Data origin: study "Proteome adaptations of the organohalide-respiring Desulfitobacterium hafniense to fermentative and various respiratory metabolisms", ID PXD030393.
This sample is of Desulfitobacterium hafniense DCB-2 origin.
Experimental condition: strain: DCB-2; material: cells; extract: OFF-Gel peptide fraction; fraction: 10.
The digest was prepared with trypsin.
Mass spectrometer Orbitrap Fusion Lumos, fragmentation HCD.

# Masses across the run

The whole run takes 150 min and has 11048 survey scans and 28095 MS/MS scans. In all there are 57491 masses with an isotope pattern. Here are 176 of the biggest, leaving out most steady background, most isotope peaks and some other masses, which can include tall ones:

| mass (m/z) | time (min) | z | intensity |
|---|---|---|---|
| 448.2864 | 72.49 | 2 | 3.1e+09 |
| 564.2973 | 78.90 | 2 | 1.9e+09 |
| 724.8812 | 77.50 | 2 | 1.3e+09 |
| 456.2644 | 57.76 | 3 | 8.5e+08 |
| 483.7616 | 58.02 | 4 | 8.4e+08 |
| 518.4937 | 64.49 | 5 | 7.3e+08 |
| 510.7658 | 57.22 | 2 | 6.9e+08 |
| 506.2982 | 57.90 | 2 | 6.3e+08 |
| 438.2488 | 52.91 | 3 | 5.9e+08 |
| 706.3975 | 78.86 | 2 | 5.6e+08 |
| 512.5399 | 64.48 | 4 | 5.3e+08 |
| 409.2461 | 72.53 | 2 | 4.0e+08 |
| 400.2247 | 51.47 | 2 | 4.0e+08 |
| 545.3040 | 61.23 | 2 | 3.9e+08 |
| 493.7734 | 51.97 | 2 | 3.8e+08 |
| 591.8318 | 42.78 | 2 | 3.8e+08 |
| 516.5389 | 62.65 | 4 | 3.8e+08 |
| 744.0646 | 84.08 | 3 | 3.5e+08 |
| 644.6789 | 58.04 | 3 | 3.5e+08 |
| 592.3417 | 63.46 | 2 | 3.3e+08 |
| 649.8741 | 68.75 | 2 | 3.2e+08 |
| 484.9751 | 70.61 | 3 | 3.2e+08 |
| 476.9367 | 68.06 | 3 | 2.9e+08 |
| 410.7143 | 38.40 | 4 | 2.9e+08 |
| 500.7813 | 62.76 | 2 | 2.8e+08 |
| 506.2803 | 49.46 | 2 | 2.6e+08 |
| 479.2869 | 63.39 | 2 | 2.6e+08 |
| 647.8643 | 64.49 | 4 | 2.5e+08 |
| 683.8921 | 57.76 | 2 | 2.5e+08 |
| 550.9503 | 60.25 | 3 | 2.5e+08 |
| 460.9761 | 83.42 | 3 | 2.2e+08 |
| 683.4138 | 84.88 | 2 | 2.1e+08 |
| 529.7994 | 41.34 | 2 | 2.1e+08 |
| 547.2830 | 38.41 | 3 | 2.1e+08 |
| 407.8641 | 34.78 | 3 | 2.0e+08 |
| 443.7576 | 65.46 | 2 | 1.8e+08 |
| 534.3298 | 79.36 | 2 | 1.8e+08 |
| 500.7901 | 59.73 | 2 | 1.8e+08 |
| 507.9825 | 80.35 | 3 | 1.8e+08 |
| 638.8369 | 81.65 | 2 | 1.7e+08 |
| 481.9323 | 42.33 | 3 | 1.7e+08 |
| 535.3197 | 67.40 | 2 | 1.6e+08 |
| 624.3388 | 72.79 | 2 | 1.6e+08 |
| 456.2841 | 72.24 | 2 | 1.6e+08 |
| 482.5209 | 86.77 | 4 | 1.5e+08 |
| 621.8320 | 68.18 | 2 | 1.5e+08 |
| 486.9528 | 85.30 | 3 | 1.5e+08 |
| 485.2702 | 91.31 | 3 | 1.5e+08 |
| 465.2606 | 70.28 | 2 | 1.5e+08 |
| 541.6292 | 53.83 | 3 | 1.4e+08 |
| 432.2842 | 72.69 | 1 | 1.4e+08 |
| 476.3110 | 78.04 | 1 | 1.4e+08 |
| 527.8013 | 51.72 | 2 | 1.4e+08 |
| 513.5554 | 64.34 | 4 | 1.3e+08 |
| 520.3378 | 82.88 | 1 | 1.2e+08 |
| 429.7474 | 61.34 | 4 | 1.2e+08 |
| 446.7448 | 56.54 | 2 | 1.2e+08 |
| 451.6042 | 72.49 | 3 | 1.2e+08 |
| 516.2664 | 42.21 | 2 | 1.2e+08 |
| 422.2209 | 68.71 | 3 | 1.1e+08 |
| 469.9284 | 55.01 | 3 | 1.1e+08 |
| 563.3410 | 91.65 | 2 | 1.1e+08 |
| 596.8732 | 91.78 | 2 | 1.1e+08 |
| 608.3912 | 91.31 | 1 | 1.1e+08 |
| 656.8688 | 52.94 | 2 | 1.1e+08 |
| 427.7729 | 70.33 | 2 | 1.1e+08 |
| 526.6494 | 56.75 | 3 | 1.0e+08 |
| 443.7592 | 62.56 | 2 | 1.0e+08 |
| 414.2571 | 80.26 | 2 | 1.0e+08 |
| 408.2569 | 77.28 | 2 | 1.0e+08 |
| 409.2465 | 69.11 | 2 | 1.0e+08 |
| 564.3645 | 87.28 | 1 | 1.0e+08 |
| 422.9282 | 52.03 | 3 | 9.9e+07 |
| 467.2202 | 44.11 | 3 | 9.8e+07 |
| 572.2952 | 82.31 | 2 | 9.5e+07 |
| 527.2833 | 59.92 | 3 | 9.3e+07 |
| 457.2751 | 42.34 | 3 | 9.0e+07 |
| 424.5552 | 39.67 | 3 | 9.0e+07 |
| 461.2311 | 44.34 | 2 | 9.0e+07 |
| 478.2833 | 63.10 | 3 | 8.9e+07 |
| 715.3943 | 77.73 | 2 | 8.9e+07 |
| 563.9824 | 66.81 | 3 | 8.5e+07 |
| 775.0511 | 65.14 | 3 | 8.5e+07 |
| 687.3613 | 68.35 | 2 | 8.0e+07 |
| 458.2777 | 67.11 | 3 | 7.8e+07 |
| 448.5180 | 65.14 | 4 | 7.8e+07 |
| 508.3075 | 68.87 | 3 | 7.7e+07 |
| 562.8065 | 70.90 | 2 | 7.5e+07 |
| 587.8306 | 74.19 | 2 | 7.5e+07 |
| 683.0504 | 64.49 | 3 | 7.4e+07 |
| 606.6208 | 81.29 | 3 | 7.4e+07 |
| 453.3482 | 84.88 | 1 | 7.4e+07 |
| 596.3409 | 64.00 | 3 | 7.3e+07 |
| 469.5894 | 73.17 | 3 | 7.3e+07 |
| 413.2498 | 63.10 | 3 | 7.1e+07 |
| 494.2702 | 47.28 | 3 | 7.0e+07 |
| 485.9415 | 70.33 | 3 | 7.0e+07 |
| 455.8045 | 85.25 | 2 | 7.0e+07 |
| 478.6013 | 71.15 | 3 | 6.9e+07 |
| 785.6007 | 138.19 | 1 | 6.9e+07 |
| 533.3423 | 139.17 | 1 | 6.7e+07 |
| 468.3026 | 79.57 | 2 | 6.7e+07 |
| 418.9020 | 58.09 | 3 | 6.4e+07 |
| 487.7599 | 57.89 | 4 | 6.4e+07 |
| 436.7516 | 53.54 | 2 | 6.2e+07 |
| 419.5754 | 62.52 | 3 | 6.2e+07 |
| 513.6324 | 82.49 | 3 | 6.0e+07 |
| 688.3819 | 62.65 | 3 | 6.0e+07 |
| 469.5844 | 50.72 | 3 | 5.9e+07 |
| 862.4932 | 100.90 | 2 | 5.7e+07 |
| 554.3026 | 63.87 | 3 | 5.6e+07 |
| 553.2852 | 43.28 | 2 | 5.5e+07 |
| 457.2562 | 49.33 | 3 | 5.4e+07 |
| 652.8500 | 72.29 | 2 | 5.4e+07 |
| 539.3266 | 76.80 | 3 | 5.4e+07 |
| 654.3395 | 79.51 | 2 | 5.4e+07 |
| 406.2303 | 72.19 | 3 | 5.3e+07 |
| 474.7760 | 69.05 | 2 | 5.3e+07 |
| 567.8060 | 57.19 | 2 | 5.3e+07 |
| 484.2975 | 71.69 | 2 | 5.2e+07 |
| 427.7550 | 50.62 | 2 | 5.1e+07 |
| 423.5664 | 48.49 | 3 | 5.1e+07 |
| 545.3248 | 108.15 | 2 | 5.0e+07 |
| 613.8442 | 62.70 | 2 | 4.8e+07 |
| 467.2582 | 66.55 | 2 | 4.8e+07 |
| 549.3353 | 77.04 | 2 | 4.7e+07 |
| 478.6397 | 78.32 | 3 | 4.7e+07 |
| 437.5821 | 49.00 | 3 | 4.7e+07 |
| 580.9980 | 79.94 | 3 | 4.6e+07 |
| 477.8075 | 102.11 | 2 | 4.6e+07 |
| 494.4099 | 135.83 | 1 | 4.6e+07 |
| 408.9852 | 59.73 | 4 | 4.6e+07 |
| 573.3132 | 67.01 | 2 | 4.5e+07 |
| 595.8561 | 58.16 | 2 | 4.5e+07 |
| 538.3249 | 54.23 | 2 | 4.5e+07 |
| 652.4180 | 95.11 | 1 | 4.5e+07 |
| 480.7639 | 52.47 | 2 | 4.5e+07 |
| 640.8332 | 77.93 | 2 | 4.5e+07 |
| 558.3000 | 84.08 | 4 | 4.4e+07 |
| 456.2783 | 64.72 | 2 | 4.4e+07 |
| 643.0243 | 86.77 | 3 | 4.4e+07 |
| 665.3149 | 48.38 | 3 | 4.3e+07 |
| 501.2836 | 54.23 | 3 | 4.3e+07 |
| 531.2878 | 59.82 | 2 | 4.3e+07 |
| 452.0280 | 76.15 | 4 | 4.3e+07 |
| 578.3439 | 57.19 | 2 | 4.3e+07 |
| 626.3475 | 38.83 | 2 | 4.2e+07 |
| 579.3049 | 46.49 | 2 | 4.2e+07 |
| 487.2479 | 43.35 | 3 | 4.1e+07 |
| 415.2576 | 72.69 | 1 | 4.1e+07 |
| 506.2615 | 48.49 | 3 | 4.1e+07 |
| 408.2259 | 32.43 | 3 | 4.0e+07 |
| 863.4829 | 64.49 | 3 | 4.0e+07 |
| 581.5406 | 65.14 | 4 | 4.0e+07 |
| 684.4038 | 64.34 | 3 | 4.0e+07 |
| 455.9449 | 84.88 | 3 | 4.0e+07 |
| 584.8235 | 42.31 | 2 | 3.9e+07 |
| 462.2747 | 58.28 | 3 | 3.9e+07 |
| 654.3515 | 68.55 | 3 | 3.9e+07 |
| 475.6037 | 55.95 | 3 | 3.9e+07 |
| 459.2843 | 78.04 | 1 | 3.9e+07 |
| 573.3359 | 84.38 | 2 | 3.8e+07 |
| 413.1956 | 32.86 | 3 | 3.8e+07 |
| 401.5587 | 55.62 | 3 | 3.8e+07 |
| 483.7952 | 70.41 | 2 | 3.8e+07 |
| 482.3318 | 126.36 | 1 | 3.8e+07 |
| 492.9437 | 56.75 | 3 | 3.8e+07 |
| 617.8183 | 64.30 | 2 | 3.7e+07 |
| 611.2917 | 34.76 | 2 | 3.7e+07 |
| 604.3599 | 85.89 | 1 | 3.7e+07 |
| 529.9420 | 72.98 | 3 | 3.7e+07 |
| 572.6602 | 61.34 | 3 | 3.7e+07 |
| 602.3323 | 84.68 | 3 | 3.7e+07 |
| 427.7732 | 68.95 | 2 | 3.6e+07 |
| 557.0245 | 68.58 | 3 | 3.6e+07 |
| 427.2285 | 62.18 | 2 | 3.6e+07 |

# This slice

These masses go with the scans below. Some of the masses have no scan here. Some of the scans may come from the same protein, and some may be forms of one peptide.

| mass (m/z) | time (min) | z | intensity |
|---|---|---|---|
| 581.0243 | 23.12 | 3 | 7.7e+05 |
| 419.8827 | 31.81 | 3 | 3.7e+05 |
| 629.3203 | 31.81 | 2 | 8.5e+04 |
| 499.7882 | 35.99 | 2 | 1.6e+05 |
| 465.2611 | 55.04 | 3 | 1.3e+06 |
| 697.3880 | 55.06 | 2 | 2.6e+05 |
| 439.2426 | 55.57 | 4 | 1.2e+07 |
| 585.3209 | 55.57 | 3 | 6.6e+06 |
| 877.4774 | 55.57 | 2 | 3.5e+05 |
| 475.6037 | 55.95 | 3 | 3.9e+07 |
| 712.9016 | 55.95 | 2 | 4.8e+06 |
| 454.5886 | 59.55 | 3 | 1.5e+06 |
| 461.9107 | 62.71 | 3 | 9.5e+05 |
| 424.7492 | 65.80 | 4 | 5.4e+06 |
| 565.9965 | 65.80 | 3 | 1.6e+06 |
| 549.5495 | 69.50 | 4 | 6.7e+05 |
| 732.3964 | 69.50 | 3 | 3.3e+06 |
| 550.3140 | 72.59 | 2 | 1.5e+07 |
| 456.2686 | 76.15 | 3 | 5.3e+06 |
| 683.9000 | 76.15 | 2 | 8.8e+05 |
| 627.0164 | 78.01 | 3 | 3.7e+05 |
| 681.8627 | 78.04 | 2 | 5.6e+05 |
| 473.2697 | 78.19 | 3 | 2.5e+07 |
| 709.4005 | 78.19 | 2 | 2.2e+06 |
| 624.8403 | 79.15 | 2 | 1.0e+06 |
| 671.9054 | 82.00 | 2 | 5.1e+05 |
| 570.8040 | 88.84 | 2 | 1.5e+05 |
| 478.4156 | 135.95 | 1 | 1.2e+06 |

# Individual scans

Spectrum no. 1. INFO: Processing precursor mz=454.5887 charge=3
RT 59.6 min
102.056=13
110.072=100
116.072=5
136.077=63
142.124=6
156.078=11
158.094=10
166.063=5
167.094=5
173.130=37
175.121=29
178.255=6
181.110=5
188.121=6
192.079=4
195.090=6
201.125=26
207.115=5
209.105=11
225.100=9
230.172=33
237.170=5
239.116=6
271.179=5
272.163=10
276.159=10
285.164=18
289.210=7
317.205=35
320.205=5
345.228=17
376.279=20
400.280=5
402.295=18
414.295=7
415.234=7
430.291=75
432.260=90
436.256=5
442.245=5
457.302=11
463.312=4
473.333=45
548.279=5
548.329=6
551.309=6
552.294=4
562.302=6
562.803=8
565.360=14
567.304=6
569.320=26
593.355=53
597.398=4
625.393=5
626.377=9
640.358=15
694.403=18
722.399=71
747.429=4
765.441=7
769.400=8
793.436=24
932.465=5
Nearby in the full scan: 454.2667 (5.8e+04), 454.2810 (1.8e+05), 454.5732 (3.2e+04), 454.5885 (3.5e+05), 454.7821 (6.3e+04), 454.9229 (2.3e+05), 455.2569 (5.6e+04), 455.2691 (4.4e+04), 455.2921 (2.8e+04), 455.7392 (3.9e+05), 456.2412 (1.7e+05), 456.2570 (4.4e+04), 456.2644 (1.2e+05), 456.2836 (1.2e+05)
Rank 1: (tmt)-SLYEAHSGLR
How sure: 0.99
Protein: Transposase (Dhaf_4711, B8FXV5)
Fragment assignments: immonium E 102.056, immonium H 110.072, immonium Y 136.077, y1-NH3 158.094, y1 175.121, int. AH-CO 181.110, int. AH 209.105, int. HS 225.100, cleaved tag 230.172, y2-NH3 271.179, y5-H2O++ 276.159, y5++ 285.164, a1 289.210, b1 317.205, y3 345.228, a2 402.295, y4-NH3 415.234, b2 430.291, y4 432.260, y5-H2O 551.309, y5-NH3 552.294, a3 565.360, y5 569.320, b3 593.355, y6 640.358, a4 694.403, b4 722.399, a5 765.441, y7 769.400, b5 793.436, y8 932.465

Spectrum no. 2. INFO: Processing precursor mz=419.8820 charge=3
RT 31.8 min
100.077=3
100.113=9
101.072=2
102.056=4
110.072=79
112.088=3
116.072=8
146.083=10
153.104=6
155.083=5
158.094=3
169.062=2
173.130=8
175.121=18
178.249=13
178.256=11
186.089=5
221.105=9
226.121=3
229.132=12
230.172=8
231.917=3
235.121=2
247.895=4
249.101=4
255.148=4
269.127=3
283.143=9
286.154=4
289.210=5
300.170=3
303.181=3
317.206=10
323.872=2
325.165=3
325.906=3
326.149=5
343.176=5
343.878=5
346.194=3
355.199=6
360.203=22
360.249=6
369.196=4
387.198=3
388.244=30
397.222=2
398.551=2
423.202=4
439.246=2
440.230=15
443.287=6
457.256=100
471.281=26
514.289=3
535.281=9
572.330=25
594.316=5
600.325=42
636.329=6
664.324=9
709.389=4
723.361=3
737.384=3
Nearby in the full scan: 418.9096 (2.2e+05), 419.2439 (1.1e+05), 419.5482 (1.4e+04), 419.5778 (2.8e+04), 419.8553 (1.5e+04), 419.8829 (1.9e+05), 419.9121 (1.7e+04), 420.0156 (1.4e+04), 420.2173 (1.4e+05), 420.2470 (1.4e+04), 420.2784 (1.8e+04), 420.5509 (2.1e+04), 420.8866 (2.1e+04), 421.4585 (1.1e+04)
Rank 1: (tmt)-SAM(ox)EHPGQR
How sure: 0.99
Protein: DNA topoisomerase 3 (topB, B8FZ29)
Fragment assignments: immonium Q 101.072, immonium E 102.056, immonium H 110.072, immonium R-NH3 112.088, int. PG 155.083, y1-NH3 158.094, y1 175.121, int. GQ 186.089, y4++ 229.132, cleaved tag 230.172, int. HP 235.121, int. PGQ 283.143, y2-NH3 286.154, a1 289.210, y2 303.181, b1 317.206, y3-NH3 343.176, y3 360.203, a2 360.249, b2 388.244, p-CH4SO+++ 398.551, y4-H2O 439.246, y4-NH3 440.230, y4 457.256, b3-CH4SO 471.281, b3 535.281, y5 594.316, b4-CH4SO 600.325, a4 636.329, b4 664.324, y6 723.361, b5-CH4SO 737.384

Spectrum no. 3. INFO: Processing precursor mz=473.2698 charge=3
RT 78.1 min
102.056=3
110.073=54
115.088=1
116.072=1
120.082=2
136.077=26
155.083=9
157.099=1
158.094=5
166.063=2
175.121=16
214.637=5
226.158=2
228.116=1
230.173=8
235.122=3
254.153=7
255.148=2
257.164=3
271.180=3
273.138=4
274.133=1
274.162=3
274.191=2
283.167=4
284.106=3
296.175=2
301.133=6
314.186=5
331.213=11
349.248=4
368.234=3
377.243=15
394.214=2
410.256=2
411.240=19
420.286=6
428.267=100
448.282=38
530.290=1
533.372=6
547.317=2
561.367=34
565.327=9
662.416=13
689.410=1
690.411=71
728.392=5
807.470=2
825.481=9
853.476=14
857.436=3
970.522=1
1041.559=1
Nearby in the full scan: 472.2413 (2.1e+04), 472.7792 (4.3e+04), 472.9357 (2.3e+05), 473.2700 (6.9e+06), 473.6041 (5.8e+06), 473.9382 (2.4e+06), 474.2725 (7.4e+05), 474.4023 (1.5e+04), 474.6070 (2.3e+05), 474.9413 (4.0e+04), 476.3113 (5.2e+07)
Rank 1: (tmt)-FALEYHPGVR
How sure: 0.99
Protein: Radical SAM domain protein (Dhaf_3141, B8G0A3)
Fragment assignments: immonium E 102.056, immonium H 110.073, immonium F 120.082, immonium Y 136.077, int. PG 155.083, int. GV 157.099, y1-NH3 158.094, y1 175.121, y4++ 214.637, cleaved tag 230.173, int. HP 235.122, int. PGV 254.153, y2-NH3 257.164, int. YH-CO 273.138, y2 274.191, y5++ 283.167, int. YH 301.133, y3-NH3 314.186, y3 331.213, a1 349.248, b1 377.243, y4-H2O 410.256, y4-NH3 411.240, a2 420.286, y4 428.267, b2 448.282, a3 533.372, b3 561.367, y5 565.327, a4 662.416, b4 690.411, y6 728.392, a5 825.481, b5 853.476, y7 857.436, y8 970.522, y9 1041.559

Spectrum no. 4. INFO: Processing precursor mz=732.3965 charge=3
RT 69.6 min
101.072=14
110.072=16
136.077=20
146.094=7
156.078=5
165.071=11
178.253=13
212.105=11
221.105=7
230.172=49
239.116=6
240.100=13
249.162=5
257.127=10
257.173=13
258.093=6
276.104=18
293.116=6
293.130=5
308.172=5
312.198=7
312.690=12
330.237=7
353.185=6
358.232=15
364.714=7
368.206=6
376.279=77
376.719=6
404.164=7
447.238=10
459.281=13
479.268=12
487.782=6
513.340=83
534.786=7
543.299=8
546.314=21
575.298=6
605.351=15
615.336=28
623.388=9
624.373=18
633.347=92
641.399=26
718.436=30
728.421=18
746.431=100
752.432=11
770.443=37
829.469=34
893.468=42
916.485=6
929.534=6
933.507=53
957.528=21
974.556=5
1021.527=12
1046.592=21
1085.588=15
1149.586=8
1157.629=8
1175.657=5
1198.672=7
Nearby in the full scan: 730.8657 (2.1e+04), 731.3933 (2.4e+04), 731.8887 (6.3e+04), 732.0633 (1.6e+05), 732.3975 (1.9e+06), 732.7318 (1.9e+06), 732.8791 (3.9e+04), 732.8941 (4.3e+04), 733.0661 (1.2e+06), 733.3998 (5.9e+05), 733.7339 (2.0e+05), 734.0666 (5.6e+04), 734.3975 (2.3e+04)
Rank 1: (tmt)-QTSSIM(ox)QQLYEQHK(tmt)
How sure: 0.99
Protein: DNA topoisomerase 3 (topB, B8FZ29)
Fragment assignments: immonium Q 101.072, immonium H 110.072, immonium Y 136.077, cleaved tag 230.172, int. QQ 257.127, y2++ 257.173, int. M(ox)Q 276.104, int. YE 293.116, y3-NH3++ 312.690, a1 330.237, b1 358.232, y1 376.279, y4-H2O++ 376.719, int. M(ox)QQ 404.164, b2 459.281, y2 513.340, b3 546.314, a4 605.351, b4-H2O 615.336, y3-H2O 623.388, y3-NH3 624.373, b4 633.347, y3 641.399, a5 718.436, b5-H2O 728.421, b5 746.431, y4-H2O 752.432, y4 770.443, b6-CH4SO 829.469, b6 893.468, y5-NH3 916.485, y5 933.507, b7-CH4SO 957.528, b7 1021.527, y6 1046.592, b8-CH4SO 1085.588, b8 1149.586, y7-NH3 1157.629, b9-CH4SO 1198.672

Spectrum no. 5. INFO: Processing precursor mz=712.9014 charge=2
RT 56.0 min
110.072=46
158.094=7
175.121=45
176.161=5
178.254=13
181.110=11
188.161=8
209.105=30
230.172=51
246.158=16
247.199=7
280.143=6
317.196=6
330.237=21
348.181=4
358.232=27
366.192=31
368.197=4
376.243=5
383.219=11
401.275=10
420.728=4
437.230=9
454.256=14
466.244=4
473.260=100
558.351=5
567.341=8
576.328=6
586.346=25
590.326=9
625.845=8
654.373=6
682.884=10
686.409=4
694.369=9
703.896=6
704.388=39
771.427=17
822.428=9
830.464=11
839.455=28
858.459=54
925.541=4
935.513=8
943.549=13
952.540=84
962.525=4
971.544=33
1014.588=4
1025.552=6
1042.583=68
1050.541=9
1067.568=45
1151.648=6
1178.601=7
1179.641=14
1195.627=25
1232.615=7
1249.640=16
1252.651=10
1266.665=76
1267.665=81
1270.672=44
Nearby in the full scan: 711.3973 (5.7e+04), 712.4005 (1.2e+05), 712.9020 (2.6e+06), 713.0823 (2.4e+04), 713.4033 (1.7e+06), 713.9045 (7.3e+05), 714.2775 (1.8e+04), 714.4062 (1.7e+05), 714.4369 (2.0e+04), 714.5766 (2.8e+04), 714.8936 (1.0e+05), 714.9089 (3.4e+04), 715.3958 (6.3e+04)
Rank 1: (tmt)-QDIQGSIAHAR
How sure: 0.99
Protein: Argininosuccinate lyase (argH, B8FWX3)
Fragment assignments: immonium H 110.072, y1-NH3 158.094, y1 175.121, int. AH-CO 181.110, int. AH 209.105, cleaved tag 230.172, y2 246.158, int. AHA 280.143, a1 330.237, b1 358.232, y3-NH3 366.192, y3 383.219, y4-NH3 437.230, y4 454.256, b2 473.260, a3 558.351, y5 567.341, b3 586.346, b9++ 590.326, b10++ 625.845, y6 654.373, y7-NH3 694.369, p-H2O++ 703.896, p-NH3++ 704.388, b5 771.427, y8-NH3 822.428, a6 830.464, y8 839.455, b6 858.459, y9-NH3 935.513, a7 943.549, y9 952.540, b7 971.544, a8 1014.588, b8-NH3 1025.552, b8 1042.583, y10-NH3 1050.541, y10 1067.568, a9 1151.648, b9 1179.641

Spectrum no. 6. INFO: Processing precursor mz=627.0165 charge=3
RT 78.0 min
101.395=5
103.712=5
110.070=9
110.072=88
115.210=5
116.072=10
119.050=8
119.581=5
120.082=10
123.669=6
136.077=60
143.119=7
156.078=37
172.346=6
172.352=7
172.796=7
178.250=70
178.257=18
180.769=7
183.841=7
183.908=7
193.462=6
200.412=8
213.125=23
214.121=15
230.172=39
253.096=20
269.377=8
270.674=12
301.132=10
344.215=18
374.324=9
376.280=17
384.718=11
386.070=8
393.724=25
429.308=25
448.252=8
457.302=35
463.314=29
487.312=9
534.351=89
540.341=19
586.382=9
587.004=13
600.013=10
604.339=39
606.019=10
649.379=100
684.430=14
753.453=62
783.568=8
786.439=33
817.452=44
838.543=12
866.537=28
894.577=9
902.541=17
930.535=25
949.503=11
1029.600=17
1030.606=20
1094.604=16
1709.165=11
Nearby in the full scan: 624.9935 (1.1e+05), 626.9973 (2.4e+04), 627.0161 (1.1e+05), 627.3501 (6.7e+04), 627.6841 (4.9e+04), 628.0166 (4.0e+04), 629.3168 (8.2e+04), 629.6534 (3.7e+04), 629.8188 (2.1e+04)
Rank 1: (tmt)-NIM(ox)VNIYHN(deam)ASK(tmt)
How sure: 0.99
Protein: Glutamate dehydrogenase (Dhaf_4852, B8G0B1)
Fragment assignments: immonium H 110.072, immonium Y 136.077, int. VN 214.121, cleaved tag 230.172, int. HN(deam) 253.096, int. YH 301.132, b1 344.215, y1 376.280, y5-H2O++ 384.718, y5++ 393.724, a2 429.308, b2 457.302, y2 463.314, y3 534.351, b3-CH4SO 540.341, b3 604.339, y4 649.379, b5-CH4SO 753.453, y5 786.439, b5 817.452, b6-CH4SO 866.537, a6 902.541, b6 930.535, y6 949.503, b7-CH4SO 1029.600, b7-CH4SO iso1 1030.606

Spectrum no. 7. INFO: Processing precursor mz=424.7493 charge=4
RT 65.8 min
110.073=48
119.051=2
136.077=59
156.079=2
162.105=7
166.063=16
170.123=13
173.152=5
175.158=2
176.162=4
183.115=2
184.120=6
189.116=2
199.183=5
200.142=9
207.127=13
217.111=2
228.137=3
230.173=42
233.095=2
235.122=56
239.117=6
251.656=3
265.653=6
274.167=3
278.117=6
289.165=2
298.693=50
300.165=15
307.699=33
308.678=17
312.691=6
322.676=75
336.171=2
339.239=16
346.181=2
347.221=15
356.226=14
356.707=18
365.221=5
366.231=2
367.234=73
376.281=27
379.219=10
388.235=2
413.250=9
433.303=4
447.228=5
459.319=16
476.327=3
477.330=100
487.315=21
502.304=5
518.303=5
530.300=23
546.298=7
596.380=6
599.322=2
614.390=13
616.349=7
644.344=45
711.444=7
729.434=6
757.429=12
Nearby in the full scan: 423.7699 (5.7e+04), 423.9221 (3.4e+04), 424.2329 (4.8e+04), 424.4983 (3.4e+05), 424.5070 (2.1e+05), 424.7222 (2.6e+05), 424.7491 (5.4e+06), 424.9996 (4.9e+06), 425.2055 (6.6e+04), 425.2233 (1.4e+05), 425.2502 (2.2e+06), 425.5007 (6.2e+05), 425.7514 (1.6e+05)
Rank 1: (tmt)-HYNLIDPHTK(tmt)
How sure: 0.99
Protein: Ribonucleoside-diphosphate reductase (Dhaf_0267, B8G0R6)
Fragment assignments: immonium H 110.073, immonium Y 136.077, b1++ 184.120, int. NL-CO 200.142, int. PH-CO 207.127, int. NL 228.137, cleaved tag 230.173, int. PH 235.122, int. HT 239.117, b2++ 265.653, int. YN 278.117, y3-H2O++ 298.693, y3++ 307.699, b3++ 322.676, int. PHT 336.171, a1 339.239, y4-H2O++ 347.221, y4++ 356.226, b1 367.234, y1 376.281, b4++ 379.219, y2-H2O 459.319, y2 477.330, a2 502.304, b2 530.300, y3-H2O 596.380, y3 614.390, a3 616.349, b3 644.344, y4 711.444, a4 729.434, b4 757.429

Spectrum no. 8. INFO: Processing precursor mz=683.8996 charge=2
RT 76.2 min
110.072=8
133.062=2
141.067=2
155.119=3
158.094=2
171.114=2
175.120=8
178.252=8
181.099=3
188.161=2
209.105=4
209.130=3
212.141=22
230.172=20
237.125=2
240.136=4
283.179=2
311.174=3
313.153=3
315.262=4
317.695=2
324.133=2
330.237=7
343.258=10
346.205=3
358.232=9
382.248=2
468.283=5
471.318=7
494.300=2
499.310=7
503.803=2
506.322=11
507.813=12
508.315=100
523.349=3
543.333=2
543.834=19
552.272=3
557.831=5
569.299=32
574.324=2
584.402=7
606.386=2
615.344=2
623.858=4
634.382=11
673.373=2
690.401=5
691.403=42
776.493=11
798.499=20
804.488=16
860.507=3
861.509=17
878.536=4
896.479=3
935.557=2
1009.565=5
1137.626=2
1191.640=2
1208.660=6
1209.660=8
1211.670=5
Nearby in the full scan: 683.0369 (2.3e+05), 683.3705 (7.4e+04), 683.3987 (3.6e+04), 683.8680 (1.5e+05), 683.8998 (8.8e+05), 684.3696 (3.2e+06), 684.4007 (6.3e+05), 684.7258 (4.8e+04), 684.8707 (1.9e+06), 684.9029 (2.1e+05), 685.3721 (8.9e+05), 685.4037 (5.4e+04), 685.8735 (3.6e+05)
Rank 1: (tmt)-QLIVDHAWR
How sure: 0.99
Protein: Ribonucleoside-diphosphate reductase (Dhaf_0267, B8G0R6)
Fragment assignments: immonium H 110.072, y1-NH3 158.094, y1 175.120, cleaved tag 230.172, int. DHA 324.133, a1 330.237, b1 358.232, b6++ 468.283, b2 471.318, b7++ 503.803, y4-NH3 552.272, y4 569.299, b3 584.402, b5 798.499, y7 896.479, b6 935.557, y8 1009.565

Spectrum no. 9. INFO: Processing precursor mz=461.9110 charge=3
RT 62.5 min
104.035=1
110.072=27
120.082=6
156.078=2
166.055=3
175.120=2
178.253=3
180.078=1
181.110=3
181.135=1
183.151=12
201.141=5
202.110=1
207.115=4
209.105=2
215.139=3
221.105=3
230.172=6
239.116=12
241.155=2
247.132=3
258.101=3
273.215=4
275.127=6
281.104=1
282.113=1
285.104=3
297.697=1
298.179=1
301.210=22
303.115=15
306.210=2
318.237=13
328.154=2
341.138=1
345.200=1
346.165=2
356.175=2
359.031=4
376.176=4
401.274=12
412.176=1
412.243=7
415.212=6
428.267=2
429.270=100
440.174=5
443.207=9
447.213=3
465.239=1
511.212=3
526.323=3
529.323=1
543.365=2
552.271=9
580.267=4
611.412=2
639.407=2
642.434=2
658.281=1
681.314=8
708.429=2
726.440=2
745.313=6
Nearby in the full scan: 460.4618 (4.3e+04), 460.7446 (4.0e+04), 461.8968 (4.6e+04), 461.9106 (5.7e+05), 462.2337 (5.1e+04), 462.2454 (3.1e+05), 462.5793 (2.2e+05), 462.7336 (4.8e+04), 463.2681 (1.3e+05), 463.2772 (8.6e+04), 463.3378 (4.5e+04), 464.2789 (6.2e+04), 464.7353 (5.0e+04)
Rank 1: (tmt)-AQPISFAHHM(ox)
How sure: 0.95
Protein: Argininosuccinate lyase (argH, B8FWX3)
Fragment assignments: immonium H 110.072, immonium F 120.082, y1 166.055, int. AH-CO 181.110, int. AH 209.105, cleaved tag 230.172, y2-CH4SO 239.116, int. HH-CO 247.132, a1 273.215, int. HH 275.127, y2-H2O 285.104, int. PIS 298.179, b1 301.210, y2 303.115, int. AHH 346.165, int. FAH 356.175, y3-CH4SO 376.176, a2 401.274, b2-NH3 412.243, b2 429.270, y3 440.174, int. SFAH 443.207, y4-CH4SO 447.213, y4 511.212, b3 526.323, a4 611.412, b4 639.407, y5 658.281, y6-CH4SO 681.314, b5-H2O 708.429, b5 726.440, y6 745.313

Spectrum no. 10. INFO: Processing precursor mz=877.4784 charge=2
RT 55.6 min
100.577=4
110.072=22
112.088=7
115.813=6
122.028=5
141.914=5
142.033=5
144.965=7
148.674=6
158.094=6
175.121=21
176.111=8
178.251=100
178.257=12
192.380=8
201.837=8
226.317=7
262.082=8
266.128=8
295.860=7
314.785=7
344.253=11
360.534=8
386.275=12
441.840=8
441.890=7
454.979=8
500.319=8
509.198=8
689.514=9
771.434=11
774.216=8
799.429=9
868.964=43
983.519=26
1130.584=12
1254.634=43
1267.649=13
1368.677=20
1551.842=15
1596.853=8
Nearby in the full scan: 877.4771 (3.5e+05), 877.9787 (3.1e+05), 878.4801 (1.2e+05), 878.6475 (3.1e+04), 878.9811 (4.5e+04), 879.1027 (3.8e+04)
Rank 1: (tmt)-RNPGEAEFHQALR
How sure: 0.99
Protein: Glutamate dehydrogenase (Dhaf_4852, B8G0B1)
Fragment assignments: immonium H 110.072, immonium R-NH3 112.088, y1-NH3 158.094, y1 175.121, int. HQ 266.128, b1 386.275, b2 500.319, y6 771.434, p-NH3++ 868.964, b7 983.519, b8 1130.584, y11 1254.634, b9 1267.649, y12 1368.677

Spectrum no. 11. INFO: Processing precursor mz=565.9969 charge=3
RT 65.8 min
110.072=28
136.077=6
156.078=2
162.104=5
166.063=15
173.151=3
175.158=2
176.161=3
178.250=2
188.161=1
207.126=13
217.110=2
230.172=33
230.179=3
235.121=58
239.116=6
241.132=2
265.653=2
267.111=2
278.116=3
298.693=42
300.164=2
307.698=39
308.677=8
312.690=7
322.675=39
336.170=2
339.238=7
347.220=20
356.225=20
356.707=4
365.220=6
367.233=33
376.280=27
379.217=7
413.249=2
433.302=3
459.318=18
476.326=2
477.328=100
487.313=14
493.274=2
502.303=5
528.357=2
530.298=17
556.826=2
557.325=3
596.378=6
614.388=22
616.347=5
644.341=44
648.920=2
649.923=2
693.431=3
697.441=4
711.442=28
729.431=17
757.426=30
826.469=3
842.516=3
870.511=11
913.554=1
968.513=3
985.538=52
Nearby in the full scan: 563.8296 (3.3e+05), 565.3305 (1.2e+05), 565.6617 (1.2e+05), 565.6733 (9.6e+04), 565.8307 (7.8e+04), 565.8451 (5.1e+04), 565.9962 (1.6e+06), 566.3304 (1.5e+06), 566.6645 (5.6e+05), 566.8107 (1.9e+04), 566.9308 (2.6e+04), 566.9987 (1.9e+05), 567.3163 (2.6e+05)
The same neutral mass as scan 7, in a different charge state and at about the same time. Shared peaks include scan 7's b4, b4++, y1, y2, y3, y3++, y4 and y4++.
Rank 1: (tmt)-HYNLIDPHTK(tmt)
How sure: 0.99
Protein: Ribonucleoside-diphosphate reductase (Dhaf_0267, B8G0R6)
Fragment assignments: immonium H 110.072, immonium Y 136.077, int. PH-CO 207.126, cleaved tag 230.172, int. PH 235.121, int. HT 239.116, b2++ 265.653, int. YN 278.116, y3-H2O++ 298.693, y3++ 307.698, b3++ 322.675, int. PHT 336.170, a1 339.238, y4-H2O++ 347.220, y4++ 356.225, b1 367.233, y1 376.280, b4++ 379.217, y2-H2O 459.318, y2 477.328, b6++ 493.274, a2 502.303, b2 530.298, y3-H2O 596.378, y3 614.388, a3 616.347, b3 644.341, y4-H2O 693.431, y4 711.442, a4 729.431, b4 757.426, y5 826.469, a5 842.516, b5 870.511, b6-NH3 968.513, b6 985.538

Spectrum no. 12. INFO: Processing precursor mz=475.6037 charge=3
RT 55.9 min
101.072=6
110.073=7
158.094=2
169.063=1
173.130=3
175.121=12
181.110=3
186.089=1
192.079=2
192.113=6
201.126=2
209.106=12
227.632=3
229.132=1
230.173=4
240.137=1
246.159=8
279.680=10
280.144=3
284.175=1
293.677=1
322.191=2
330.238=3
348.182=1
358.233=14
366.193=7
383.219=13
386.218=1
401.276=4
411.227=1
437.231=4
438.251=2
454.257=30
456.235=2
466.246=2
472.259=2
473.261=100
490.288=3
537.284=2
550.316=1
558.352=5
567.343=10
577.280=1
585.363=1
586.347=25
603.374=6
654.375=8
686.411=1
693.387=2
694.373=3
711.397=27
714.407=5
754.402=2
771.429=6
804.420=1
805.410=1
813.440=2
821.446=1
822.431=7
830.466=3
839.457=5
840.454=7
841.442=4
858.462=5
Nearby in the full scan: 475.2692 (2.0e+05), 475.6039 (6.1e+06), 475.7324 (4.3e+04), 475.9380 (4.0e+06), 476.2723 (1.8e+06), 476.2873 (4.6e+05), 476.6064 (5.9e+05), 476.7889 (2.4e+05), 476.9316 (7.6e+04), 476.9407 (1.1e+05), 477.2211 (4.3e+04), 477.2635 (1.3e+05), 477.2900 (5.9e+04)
The same neutral mass as scan 5, in a different charge state and at about the same time. The peaks in common include scan 5's b6, y1, y2, y3, y4, y5, y6 and y8.
Rank 1: (tmt)-QDIQGSIAHAR
How sure: 0.99
Protein: Argininosuccinate lyase (argH, B8FWX3)
Fragment assignments: immonium Q 101.072, immonium H 110.073, y1-NH3 158.094, int. SI-CO 173.130, y1 175.121, int. AH-CO 181.110, int. QG 186.089, y3++ 192.113, int. SI 201.126, int. AH 209.106, y4++ 227.632, y2-NH3 229.132, cleaved tag 230.173, y2 246.159, int. AHA 280.144, y5++ 284.175, int. IAH 322.191, a1 330.238, b1 358.233, y3-NH3 366.193, y3 383.219, y8-H2O++ 411.227, y4-NH3 437.231, y4 454.257, b2-NH3 456.235, b2 473.261, y5-NH3 550.316, a3 558.352, y5 567.343, b3 586.347, y6 654.375, a4 686.411, y7-H2O 693.387, y7-NH3 694.373, y7 711.397, b4 714.407, b5-NH3 754.402, b5 771.429, y8-H2O 821.446, y8-NH3 822.431, a6 830.466, y8 839.457, b6-H2O 840.454, b6-NH3 841.442, b6 858.462

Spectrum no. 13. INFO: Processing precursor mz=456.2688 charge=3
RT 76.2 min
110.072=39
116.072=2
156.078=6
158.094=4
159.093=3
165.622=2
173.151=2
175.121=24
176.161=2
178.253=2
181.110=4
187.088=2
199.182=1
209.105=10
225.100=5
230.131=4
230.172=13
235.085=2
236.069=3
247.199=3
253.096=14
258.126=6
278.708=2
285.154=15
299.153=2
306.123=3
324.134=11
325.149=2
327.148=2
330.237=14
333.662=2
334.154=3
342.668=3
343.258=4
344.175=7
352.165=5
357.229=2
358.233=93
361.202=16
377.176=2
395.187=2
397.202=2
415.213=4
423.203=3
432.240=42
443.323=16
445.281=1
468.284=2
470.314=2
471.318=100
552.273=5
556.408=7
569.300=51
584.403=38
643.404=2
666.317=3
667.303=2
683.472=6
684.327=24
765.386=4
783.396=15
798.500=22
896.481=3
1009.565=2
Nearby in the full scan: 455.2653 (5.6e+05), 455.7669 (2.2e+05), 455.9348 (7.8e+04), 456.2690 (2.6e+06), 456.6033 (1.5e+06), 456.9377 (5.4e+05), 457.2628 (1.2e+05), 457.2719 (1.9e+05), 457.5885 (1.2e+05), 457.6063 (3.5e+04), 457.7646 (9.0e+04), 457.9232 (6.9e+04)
Same neutral mass as scan 8, in a different charge state and at about the same time. The peaks in common include that scan's b2, b3, b5, b6++, y1, y4, y7 and y8.
Rank 1: (tmt)-QLIVDHAWR
How sure: 0.99
Protein: Ribonucleoside-diphosphate reductase (Dhaf_0267, B8G0R6)
Fragment assignments: immonium H 110.072, y1-NH3 158.094, immonium W 159.093, y1 175.121, int. HA-CO 181.110, int. HA 209.105, int. DH-CO 225.100, int. AW-CO 230.131, cleaved tag 230.172, int. DH 253.096, int. AW 258.126, y4++ 285.154, int. DHA 324.134, a1 330.237, y5-H2O++ 333.662, y5-NH3++ 334.154, y5++ 342.668, y2-NH3 344.175, int. VDH 352.165, b1 358.233, y2 361.202, int. HAW 395.187, y3-NH3 415.213, int. VDHA 423.203, y3 432.240, a2 443.323, b6++ 468.284, b2 471.318, y4-NH3 552.273, a3 556.408, y4 569.300, b3 584.403, y5-H2O 666.317, y5-NH3 667.303, b4 683.472, y5 684.327, y6-H2O 765.386, y6 783.396, b5 798.500, y7 896.481, y8 1009.565

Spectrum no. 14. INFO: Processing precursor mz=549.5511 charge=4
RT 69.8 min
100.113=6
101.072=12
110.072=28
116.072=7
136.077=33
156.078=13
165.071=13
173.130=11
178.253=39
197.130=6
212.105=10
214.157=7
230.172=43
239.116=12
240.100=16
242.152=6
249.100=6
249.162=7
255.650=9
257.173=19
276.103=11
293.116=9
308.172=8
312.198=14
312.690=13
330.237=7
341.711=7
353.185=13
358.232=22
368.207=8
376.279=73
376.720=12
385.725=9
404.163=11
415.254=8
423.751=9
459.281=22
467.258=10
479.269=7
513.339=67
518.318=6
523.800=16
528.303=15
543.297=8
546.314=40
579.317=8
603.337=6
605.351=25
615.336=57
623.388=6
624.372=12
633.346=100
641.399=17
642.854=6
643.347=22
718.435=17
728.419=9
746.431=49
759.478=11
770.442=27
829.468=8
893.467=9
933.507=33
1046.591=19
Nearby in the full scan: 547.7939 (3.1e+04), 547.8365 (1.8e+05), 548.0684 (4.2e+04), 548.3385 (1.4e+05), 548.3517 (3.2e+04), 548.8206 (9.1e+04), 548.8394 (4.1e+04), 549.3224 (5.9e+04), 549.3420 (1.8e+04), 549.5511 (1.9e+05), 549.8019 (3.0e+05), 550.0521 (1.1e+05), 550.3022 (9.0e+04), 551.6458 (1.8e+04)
Same neutral mass as scan 4, in a different charge state and at about the same time. Shared peaks include that scan's b6, y1, y2, y2++, y3, y4, y5 and y6.
Rank 1: (tmt)-QTSSIM(ox)QQLYEQHK(tmt)
How sure: 0.99
Protein: DNA topoisomerase 3 (topB, B8FZ29)
Fragment assignments: immonium Q 101.072, immonium H 110.072, immonium Y 136.077, int. QL-CO 214.157, cleaved tag 230.172, int. QL 242.152, y2++ 257.173, int. M(ox)Q 276.103, int. YE 293.116, y3-NH3++ 312.690, a1 330.237, b1 358.232, y1 376.279, y4-H2O++ 376.720, y4++ 385.725, int. M(ox)QQ 404.163, b2 459.281, y5++ 467.258, y2 513.339, a3 518.318, y6++ 523.800, b3-H2O 528.303, b3 546.314, y7-NH3++ 579.317, a4 605.351, b4-H2O 615.336, y3-H2O 623.388, y3-NH3 624.372, b4 633.346, y3 641.399, y8-H2O++ 642.854, y8-NH3++ 643.347, a5 718.435, b5-H2O 728.419, b5 746.431, y4 770.442, b6-CH4SO 829.468, b6 893.467, y5 933.507, y6 1046.591

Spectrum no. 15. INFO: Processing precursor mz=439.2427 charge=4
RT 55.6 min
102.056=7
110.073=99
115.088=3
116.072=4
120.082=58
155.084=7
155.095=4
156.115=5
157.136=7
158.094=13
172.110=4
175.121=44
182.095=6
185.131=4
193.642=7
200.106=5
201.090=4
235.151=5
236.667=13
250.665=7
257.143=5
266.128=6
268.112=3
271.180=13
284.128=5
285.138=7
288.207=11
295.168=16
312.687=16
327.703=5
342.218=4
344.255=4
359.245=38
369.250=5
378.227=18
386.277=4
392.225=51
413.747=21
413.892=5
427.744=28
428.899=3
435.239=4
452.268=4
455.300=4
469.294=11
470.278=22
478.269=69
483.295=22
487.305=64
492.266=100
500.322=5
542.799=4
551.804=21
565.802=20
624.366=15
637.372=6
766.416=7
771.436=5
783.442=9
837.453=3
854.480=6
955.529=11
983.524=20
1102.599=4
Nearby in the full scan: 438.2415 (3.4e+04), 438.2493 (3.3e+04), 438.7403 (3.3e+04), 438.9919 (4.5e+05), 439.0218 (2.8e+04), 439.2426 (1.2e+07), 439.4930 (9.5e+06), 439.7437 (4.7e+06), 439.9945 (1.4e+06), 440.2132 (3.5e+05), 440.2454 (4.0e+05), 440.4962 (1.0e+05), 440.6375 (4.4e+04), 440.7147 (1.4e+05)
The same neutral mass as scan 10, in a different charge state and at about the same time. Shared peaks include scan 10's b1, b2, b7, y1 and y6.
Rank 1: (tmt)-RNPGEAEFHQALR
How sure: 0.99
Protein: Glutamate dehydrogenase (Dhaf_4852, B8G0B1)
Fragment assignments: immonium E 102.056, immonium H 110.073, immonium F 120.082, int. PG 155.084, int. AL-CO 157.136, y1-NH3 158.094, int. QA-CO 172.110, y1 175.121, int. AL 185.131, b1++ 193.642, int. QA 200.106, int. EA 201.090, b2++ 250.665, int. FH-CO 257.143, int. HQ 266.128, y2-NH3 271.180, int. PGE 284.128, int. FH 285.138, y2 288.207, y5++ 312.687, b4++ 327.703, y3-NH3 342.218, y3 359.245, b1 386.277, b5++ 392.225, b6++ 427.744, y4-H2O 469.294, y4-NH3 470.278, b2-NH3 483.295, y4 487.305, b7++ 492.266, b2 500.322, b8++ 565.802, y5 624.366, b4-NH3 637.372, b5-NH3 766.416, y6 771.436, b5 783.442, b6-NH3 837.453, b6 854.480, a7 955.529, b7 983.524

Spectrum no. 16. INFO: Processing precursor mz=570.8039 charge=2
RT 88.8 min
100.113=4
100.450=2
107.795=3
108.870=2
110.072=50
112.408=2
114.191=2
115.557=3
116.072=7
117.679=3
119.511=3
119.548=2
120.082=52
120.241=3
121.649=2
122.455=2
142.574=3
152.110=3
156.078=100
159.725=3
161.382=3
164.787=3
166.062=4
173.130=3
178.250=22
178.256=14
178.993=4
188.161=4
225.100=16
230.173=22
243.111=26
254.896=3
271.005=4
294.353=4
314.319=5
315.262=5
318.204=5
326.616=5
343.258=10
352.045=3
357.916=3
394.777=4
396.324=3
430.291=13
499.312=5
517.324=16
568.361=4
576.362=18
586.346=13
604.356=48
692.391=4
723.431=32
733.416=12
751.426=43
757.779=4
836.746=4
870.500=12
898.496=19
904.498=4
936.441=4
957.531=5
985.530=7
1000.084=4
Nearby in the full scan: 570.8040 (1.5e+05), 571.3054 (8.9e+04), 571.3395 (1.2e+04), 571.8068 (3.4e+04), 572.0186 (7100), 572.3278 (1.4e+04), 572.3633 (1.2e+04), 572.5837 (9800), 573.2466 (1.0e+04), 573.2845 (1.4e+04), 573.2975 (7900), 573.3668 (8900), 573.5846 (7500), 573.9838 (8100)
Rank 1: (tmt)-LSSSFFSH
How sure: 0.99
Protein: histidine kinase (Dhaf_1366, B8G2A4)
Fragment assignments: immonium H 110.072, immonium F 120.082, y1 156.078, y2-H2O 225.100, cleaved tag 230.173, y2 243.111, a1 315.262, b1 343.258, b2 430.291, b3-H2O 499.312, b3 517.324, a4 576.362, b4-H2O 586.346, b4 604.356, a5 723.431, b5-H2O 733.416, b5 751.426, a6 870.500, b6 898.496, a7 957.531, b7 985.530

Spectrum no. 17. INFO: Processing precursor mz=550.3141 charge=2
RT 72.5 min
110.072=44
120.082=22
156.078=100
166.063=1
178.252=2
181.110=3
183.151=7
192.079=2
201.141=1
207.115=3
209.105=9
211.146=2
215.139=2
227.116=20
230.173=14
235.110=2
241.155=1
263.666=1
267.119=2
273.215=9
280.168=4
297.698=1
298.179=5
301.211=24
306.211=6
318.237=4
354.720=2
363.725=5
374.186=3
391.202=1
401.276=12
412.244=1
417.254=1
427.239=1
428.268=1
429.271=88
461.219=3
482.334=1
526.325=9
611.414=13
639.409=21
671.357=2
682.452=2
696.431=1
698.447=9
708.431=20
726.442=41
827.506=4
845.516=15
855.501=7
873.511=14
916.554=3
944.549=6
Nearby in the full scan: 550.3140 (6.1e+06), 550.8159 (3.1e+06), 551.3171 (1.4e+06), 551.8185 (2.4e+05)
Compared with scan 9, the neutral mass is about 284.10 Da lighter. Shared peaks include that scan's b1, b2, b3, b4 and b5. Moved by the same mass: scan 9's y3 to 156.078 (y1 here), y4 to 227.116 (y2 here), y5 to 374.186 (y3 here), y6 to 461.219 (y4 here).
Rank 1: (tmt)-AQPISFAH
How sure: 0.99
Protein: Argininosuccinate lyase (argH, B8FWX3)
Fragment assignments: immonium H 110.072, immonium F 120.082, y1 156.078, int. PI-CO 183.151, int. SF-CO 207.115, y2-H2O 209.105, int. PI 211.146, y2 227.116, cleaved tag 230.173, int. SF 235.110, a1 273.215, int. PIS-H2O 280.168, int. PIS 298.179, b1 301.211, y3 374.186, a2 401.276, b2-NH3 412.244, b2 429.271, y4 461.219, b3 526.325, a4 611.414, b4 639.409, y6 671.357, a5 698.447, b5-H2O 708.431, b5 726.442, a6 845.516, b6-H2O 855.501, b6 873.511, a7 916.554, b7 944.549

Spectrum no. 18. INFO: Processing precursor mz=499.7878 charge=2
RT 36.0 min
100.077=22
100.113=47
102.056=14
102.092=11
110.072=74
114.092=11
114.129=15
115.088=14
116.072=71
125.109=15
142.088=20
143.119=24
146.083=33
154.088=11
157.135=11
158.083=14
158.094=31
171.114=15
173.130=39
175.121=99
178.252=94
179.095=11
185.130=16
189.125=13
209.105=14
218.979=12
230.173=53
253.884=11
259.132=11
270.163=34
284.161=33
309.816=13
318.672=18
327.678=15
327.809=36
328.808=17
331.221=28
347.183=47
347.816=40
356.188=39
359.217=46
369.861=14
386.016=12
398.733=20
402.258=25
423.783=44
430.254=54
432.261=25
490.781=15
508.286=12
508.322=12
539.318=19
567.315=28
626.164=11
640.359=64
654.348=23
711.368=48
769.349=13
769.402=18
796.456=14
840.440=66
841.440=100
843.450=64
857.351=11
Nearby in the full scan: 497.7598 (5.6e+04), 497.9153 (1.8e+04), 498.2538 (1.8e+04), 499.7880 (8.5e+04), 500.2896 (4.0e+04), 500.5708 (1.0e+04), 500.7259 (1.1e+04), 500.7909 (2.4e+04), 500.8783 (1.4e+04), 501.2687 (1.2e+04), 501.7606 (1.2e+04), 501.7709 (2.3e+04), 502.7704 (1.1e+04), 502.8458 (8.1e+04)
Compared with scan 1, this peptide measures about 363.18 Da lighter. The peaks in common include that scan's y1, y4 and y6. Shifted by that mass: that scan's b4 to 359.217 (b1 here), b5 to 430.254 (b2 here).
Rank 1: (tmt)-EAHSGLR
How sure: 0.95
Protein: Transposase (Dhaf_4711, B8FXV5)
Fragment assignments: immonium E 102.056, immonium H 110.072, y1-NH3 158.094, y1 175.121, cleaved tag 230.173, b4-H2O++ 318.672, b4++ 327.678, a1 331.221, b5-H2O++ 347.183, b5++ 356.188, b1 359.217, a2 402.258, b2 430.254, y4 432.261, p-H2O++ 490.781, a3 539.318, b3 567.315, y6 640.359, b4 654.348, b5 711.368

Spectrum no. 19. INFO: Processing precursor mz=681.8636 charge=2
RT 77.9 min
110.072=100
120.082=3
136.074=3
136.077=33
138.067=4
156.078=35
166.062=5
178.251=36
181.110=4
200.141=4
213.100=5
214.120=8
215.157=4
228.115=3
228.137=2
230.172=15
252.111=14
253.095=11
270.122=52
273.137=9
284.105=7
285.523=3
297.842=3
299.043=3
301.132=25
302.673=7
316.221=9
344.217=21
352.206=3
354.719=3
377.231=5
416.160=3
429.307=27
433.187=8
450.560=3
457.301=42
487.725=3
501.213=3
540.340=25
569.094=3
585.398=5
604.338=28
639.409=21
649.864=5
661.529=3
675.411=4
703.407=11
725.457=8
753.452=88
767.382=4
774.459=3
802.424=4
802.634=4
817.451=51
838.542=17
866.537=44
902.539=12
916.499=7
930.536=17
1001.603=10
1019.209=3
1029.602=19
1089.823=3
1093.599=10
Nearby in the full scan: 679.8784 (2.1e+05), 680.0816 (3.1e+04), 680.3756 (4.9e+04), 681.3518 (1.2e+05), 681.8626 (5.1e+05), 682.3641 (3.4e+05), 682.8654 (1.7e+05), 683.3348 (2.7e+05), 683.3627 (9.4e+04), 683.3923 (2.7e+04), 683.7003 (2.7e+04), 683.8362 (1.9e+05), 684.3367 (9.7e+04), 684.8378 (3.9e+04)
Against scan 6, this peptide measures about 516.32 Da lighter. The two peak together, so the shorter may have broken off the longer in the ion source. Recurring here: scan 6's b1, b2, b3, b5 and b6. Moved by the same mass: that scan's y5 to 270.122 (y2 here), y6 to 433.187 (y3 here).
Rank 1: (tmt)-NIM(ox)VNIYHN
How sure: 0.99
Protein: Glutamate dehydrogenase (Dhaf_4852, B8G0B1)
Fragment assignments: immonium H 110.072, immonium Y 136.077, int. NI-CO 200.141, int. VN 214.120, int. NI 228.137, cleaved tag 230.172, y2-H2O 252.111, y2-NH3 253.095, y2 270.122, int. YH-CO 273.137, int. YH 301.132, a1 316.221, b1 344.217, y3-NH3 416.160, a2 429.307, y3 433.187, b2 457.301, b3-CH4SO 540.340, b3 604.338, b4-CH4SO 639.409, p-CH4SO++ 649.864, a4 675.411, b4 703.407, b5-CH4SO 753.452, b5 817.451, b6-CH4SO 866.537, a6 902.539, b6 930.536, b7-CH4SO 1029.602, b7 1093.599

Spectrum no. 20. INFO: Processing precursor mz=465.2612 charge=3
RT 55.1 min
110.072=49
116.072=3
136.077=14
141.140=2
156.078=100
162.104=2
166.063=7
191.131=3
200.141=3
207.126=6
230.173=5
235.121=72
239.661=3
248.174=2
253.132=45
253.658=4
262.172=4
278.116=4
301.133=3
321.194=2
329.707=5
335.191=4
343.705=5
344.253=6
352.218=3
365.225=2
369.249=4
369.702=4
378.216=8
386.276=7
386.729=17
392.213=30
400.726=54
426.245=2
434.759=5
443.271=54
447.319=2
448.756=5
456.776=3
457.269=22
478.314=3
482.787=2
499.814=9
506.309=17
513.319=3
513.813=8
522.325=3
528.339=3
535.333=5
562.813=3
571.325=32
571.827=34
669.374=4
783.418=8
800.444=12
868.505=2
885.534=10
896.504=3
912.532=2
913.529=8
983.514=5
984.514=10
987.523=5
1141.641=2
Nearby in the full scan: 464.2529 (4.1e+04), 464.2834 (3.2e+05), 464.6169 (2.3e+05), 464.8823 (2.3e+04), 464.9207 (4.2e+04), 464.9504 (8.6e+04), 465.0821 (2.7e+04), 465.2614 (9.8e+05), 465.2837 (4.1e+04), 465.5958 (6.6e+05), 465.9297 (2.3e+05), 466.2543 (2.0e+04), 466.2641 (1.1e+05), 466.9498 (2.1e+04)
Rank 1: (tmt)-RHYNLIDPH
How sure: 0.99
Protein: Ribonucleoside-diphosphate reductase (Dhaf_0267, B8G0R6)
Fragment assignments: immonium H 110.072, immonium Y 136.077, y1 156.078, cleaved tag 230.173, y2-H2O 235.121, y2 253.132, b2-NH3++ 253.658, b2++ 262.172, int. YN 278.116, int. HY 301.133, b3-NH3++ 335.191, b3++ 343.705, b1 386.276, b4-NH3++ 392.213, b4++ 400.726, b5-NH3++ 448.756, b5++ 457.269, b2-NH3 506.309, b6++ 513.813, b7-NH3++ 562.813, b7++ 571.325, b7++ iso1 571.827, b3-NH3 669.374, b4-NH3 783.418, b4 800.444, a5 885.534, b5-NH3 896.504, b5 913.529, b7 1141.641

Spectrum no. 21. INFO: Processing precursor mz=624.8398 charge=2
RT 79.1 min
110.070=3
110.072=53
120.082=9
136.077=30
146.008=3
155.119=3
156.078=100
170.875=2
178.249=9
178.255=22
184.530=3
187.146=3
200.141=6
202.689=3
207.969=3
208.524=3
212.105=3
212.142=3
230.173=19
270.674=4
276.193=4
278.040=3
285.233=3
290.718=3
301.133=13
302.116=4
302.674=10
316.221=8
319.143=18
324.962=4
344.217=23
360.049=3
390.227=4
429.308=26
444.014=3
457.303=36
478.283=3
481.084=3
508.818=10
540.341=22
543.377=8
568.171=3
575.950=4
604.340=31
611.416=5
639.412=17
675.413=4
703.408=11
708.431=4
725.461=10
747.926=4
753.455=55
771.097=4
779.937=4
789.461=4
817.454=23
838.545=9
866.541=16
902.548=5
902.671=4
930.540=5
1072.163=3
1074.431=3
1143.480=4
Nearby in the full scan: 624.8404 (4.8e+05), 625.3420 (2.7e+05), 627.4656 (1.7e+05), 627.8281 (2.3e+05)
Against scan 19, the neutral mass is about 114.05 Da lighter. Shared peaks include scan 19's b1, b2, b3, b4, b5 and b6. Shifted by that mass: scan 19's y2 to 156.078 (y1 here), y3 to 319.143 (y2 here).
Rank 1: (tmt)-NIM(ox)VNIYH
How sure: 0.99
Protein: Glutamate dehydrogenase (Dhaf_4852, B8G0B1)
Fragment assignments: immonium H 110.072, immonium Y 136.077, y1 156.078, cleaved tag 230.173, y2-H2O 301.133, a1 316.221, y2 319.143, b1 344.217, a2 429.308, b2 457.303, b3-CH4SO 540.341, b3 604.340, b4-CH4SO 639.412, a4 675.413, b4 703.408, b5-CH4SO 753.455, a5 789.461, b5 817.454, b6-CH4SO 866.541, a6 902.548, b6 930.540

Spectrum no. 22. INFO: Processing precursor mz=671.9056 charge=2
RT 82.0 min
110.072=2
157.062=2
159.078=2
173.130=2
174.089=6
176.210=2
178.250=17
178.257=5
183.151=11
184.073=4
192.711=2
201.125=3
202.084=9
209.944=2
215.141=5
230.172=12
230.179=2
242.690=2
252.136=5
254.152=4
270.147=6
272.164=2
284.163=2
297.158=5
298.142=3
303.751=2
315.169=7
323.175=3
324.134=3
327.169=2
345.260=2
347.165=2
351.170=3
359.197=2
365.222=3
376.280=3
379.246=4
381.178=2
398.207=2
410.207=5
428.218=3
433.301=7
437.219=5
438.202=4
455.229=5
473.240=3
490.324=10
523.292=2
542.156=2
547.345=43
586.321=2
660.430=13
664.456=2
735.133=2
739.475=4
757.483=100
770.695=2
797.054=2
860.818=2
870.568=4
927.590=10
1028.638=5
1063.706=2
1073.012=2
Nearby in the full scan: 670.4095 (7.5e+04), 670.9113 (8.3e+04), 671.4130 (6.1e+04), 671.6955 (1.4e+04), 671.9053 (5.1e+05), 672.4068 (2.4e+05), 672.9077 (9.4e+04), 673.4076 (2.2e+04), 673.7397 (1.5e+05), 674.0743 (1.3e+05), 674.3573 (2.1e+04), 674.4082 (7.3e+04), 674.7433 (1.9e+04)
Rank 1: NSLTGLPIGGGK(tmt)
How sure: 0.99
Protein: Glutamate dehydrogenase (Dhaf_4852, B8G0B1)
Fragment assignments: int. TG 159.078, int. SL-CO 173.130, a2 174.089, b2-H2O 184.073, int. SL 201.125, b2 202.084, int. LT 215.141, cleaved tag 230.172, int. LTG-H2O 254.152, int. LTG 272.164, b3-H2O 297.158, b3-NH3 298.142, b3 315.169, int. SLTG 359.197, y1 376.280, y6++ 379.246, b4-H2O 398.207, y2 433.301, b5-H2O 455.229, b5 473.240, y3 490.324, y4 547.345, b6 586.321, y5 660.430, y6 757.483, y7 870.568, y8 927.590, y9 1028.638

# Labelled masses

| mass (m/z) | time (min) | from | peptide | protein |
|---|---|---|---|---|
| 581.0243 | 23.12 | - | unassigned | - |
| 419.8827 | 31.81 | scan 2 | (tmt)-SAM(ox)EHPGQR | topB |
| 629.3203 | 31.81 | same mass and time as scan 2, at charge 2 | (tmt)-SAM(ox)EHPGQR | topB |
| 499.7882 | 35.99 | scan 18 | (tmt)-EAHSGLR | Transposase (B8FXV5) |
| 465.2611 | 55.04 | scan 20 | (tmt)-RHYNLIDPH | Ribonucleoside-diphosphate reductase (B8G0R6) |
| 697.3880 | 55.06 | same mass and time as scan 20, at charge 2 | (tmt)-RHYNLIDPH | Ribonucleoside-diphosphate reductase (B8G0R6) |
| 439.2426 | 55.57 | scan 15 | (tmt)-RNPGEAEFHQALR | Glutamate dehydrogenase (B8G0B1) |
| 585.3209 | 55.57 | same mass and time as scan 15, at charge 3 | (tmt)-RNPGEAEFHQALR | Glutamate dehydrogenase (B8G0B1) |
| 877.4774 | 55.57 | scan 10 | (tmt)-RNPGEAEFHQALR | Glutamate dehydrogenase (B8G0B1) |
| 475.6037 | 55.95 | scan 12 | (tmt)-QDIQGSIAHAR | argH |
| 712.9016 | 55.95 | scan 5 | (tmt)-QDIQGSIAHAR | argH |
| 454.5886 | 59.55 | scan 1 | (tmt)-SLYEAHSGLR | Transposase (B8FXV5) |
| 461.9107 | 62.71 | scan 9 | (tmt)-AQPISFAHHM(ox) | argH |
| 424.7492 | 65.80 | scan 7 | (tmt)-HYNLIDPHTK(tmt) | Ribonucleoside-diphosphate reductase (B8G0R6) |
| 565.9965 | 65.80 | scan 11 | (tmt)-HYNLIDPHTK(tmt) | Ribonucleoside-diphosphate reductase (B8G0R6) |
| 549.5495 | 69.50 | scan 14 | (tmt)-QTSSIM(ox)QQLYEQHK(tmt) | topB |
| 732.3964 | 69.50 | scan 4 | (tmt)-QTSSIM(ox)QQLYEQHK(tmt) | topB |
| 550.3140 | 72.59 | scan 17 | (tmt)-AQPISFAH | argH |
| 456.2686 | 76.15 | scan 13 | (tmt)-QLIVDHAWR | Ribonucleoside-diphosphate reductase (B8G0R6) |
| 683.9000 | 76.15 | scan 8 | (tmt)-QLIVDHAWR | Ribonucleoside-diphosphate reductase (B8G0R6) |
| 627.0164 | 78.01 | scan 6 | (tmt)-NIM(ox)VNIYHN(deam)ASK(tmt) | Glutamate dehydrogenase (B8G0B1) |
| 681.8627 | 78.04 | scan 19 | (tmt)-NIM(ox)VNIYHN | Glutamate dehydrogenase (B8G0B1) |
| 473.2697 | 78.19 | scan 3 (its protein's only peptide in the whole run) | (tmt)-FALEYHPGVR | Radical SAM domain protein (B8G0A3) (rests on one peptide) |
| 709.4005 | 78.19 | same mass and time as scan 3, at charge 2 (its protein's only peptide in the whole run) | (tmt)-FALEYHPGVR | Radical SAM domain protein (B8G0A3) (rests on one peptide) |
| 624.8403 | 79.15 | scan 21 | (tmt)-NIM(ox)VNIYH | Glutamate dehydrogenase (B8G0B1) |
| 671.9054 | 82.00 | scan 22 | NSLTGLPIGGGK(tmt) | Glutamate dehydrogenase (B8G0B1) |
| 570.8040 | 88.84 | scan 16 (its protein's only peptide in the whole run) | (tmt)-LSSSFFSH | histidine kinase (B8G2A4) (rests on one peptide) |
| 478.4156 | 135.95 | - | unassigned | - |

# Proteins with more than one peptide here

- Scans 1 and 18: 2 peptides of Transposase (Dhaf_4711, B8FXV5). These scans cover residues 138-147 of its 293 residues.
- Scans 2, 4 and 14: 2 peptides of DNA topoisomerase 3 (topB, B8FZ29). These scans cover residues 293-306 and 488-496 of its 729 residues.
- Scans 5, 9, 12 and 17: 3 peptides of Argininosuccinate lyase (argH, B8FWX3). These scans cover residues 32-42 and 159-168 of its 461 residues.
- Scans 6, 10, 15, 19, 21 and 22: 5 peptides of Glutamate dehydrogenase (Dhaf_4852, B8G0B1). These scans cover residues 14-26, 114-125 and 400-411 of its 444 residues.
- Scans 7, 8, 11, 13 and 20: 3 peptides of Ribonucleoside-diphosphate reductase (Dhaf_0267, B8G0R6). These scans cover residues 223-233 and 246-254 of its 1153 residues.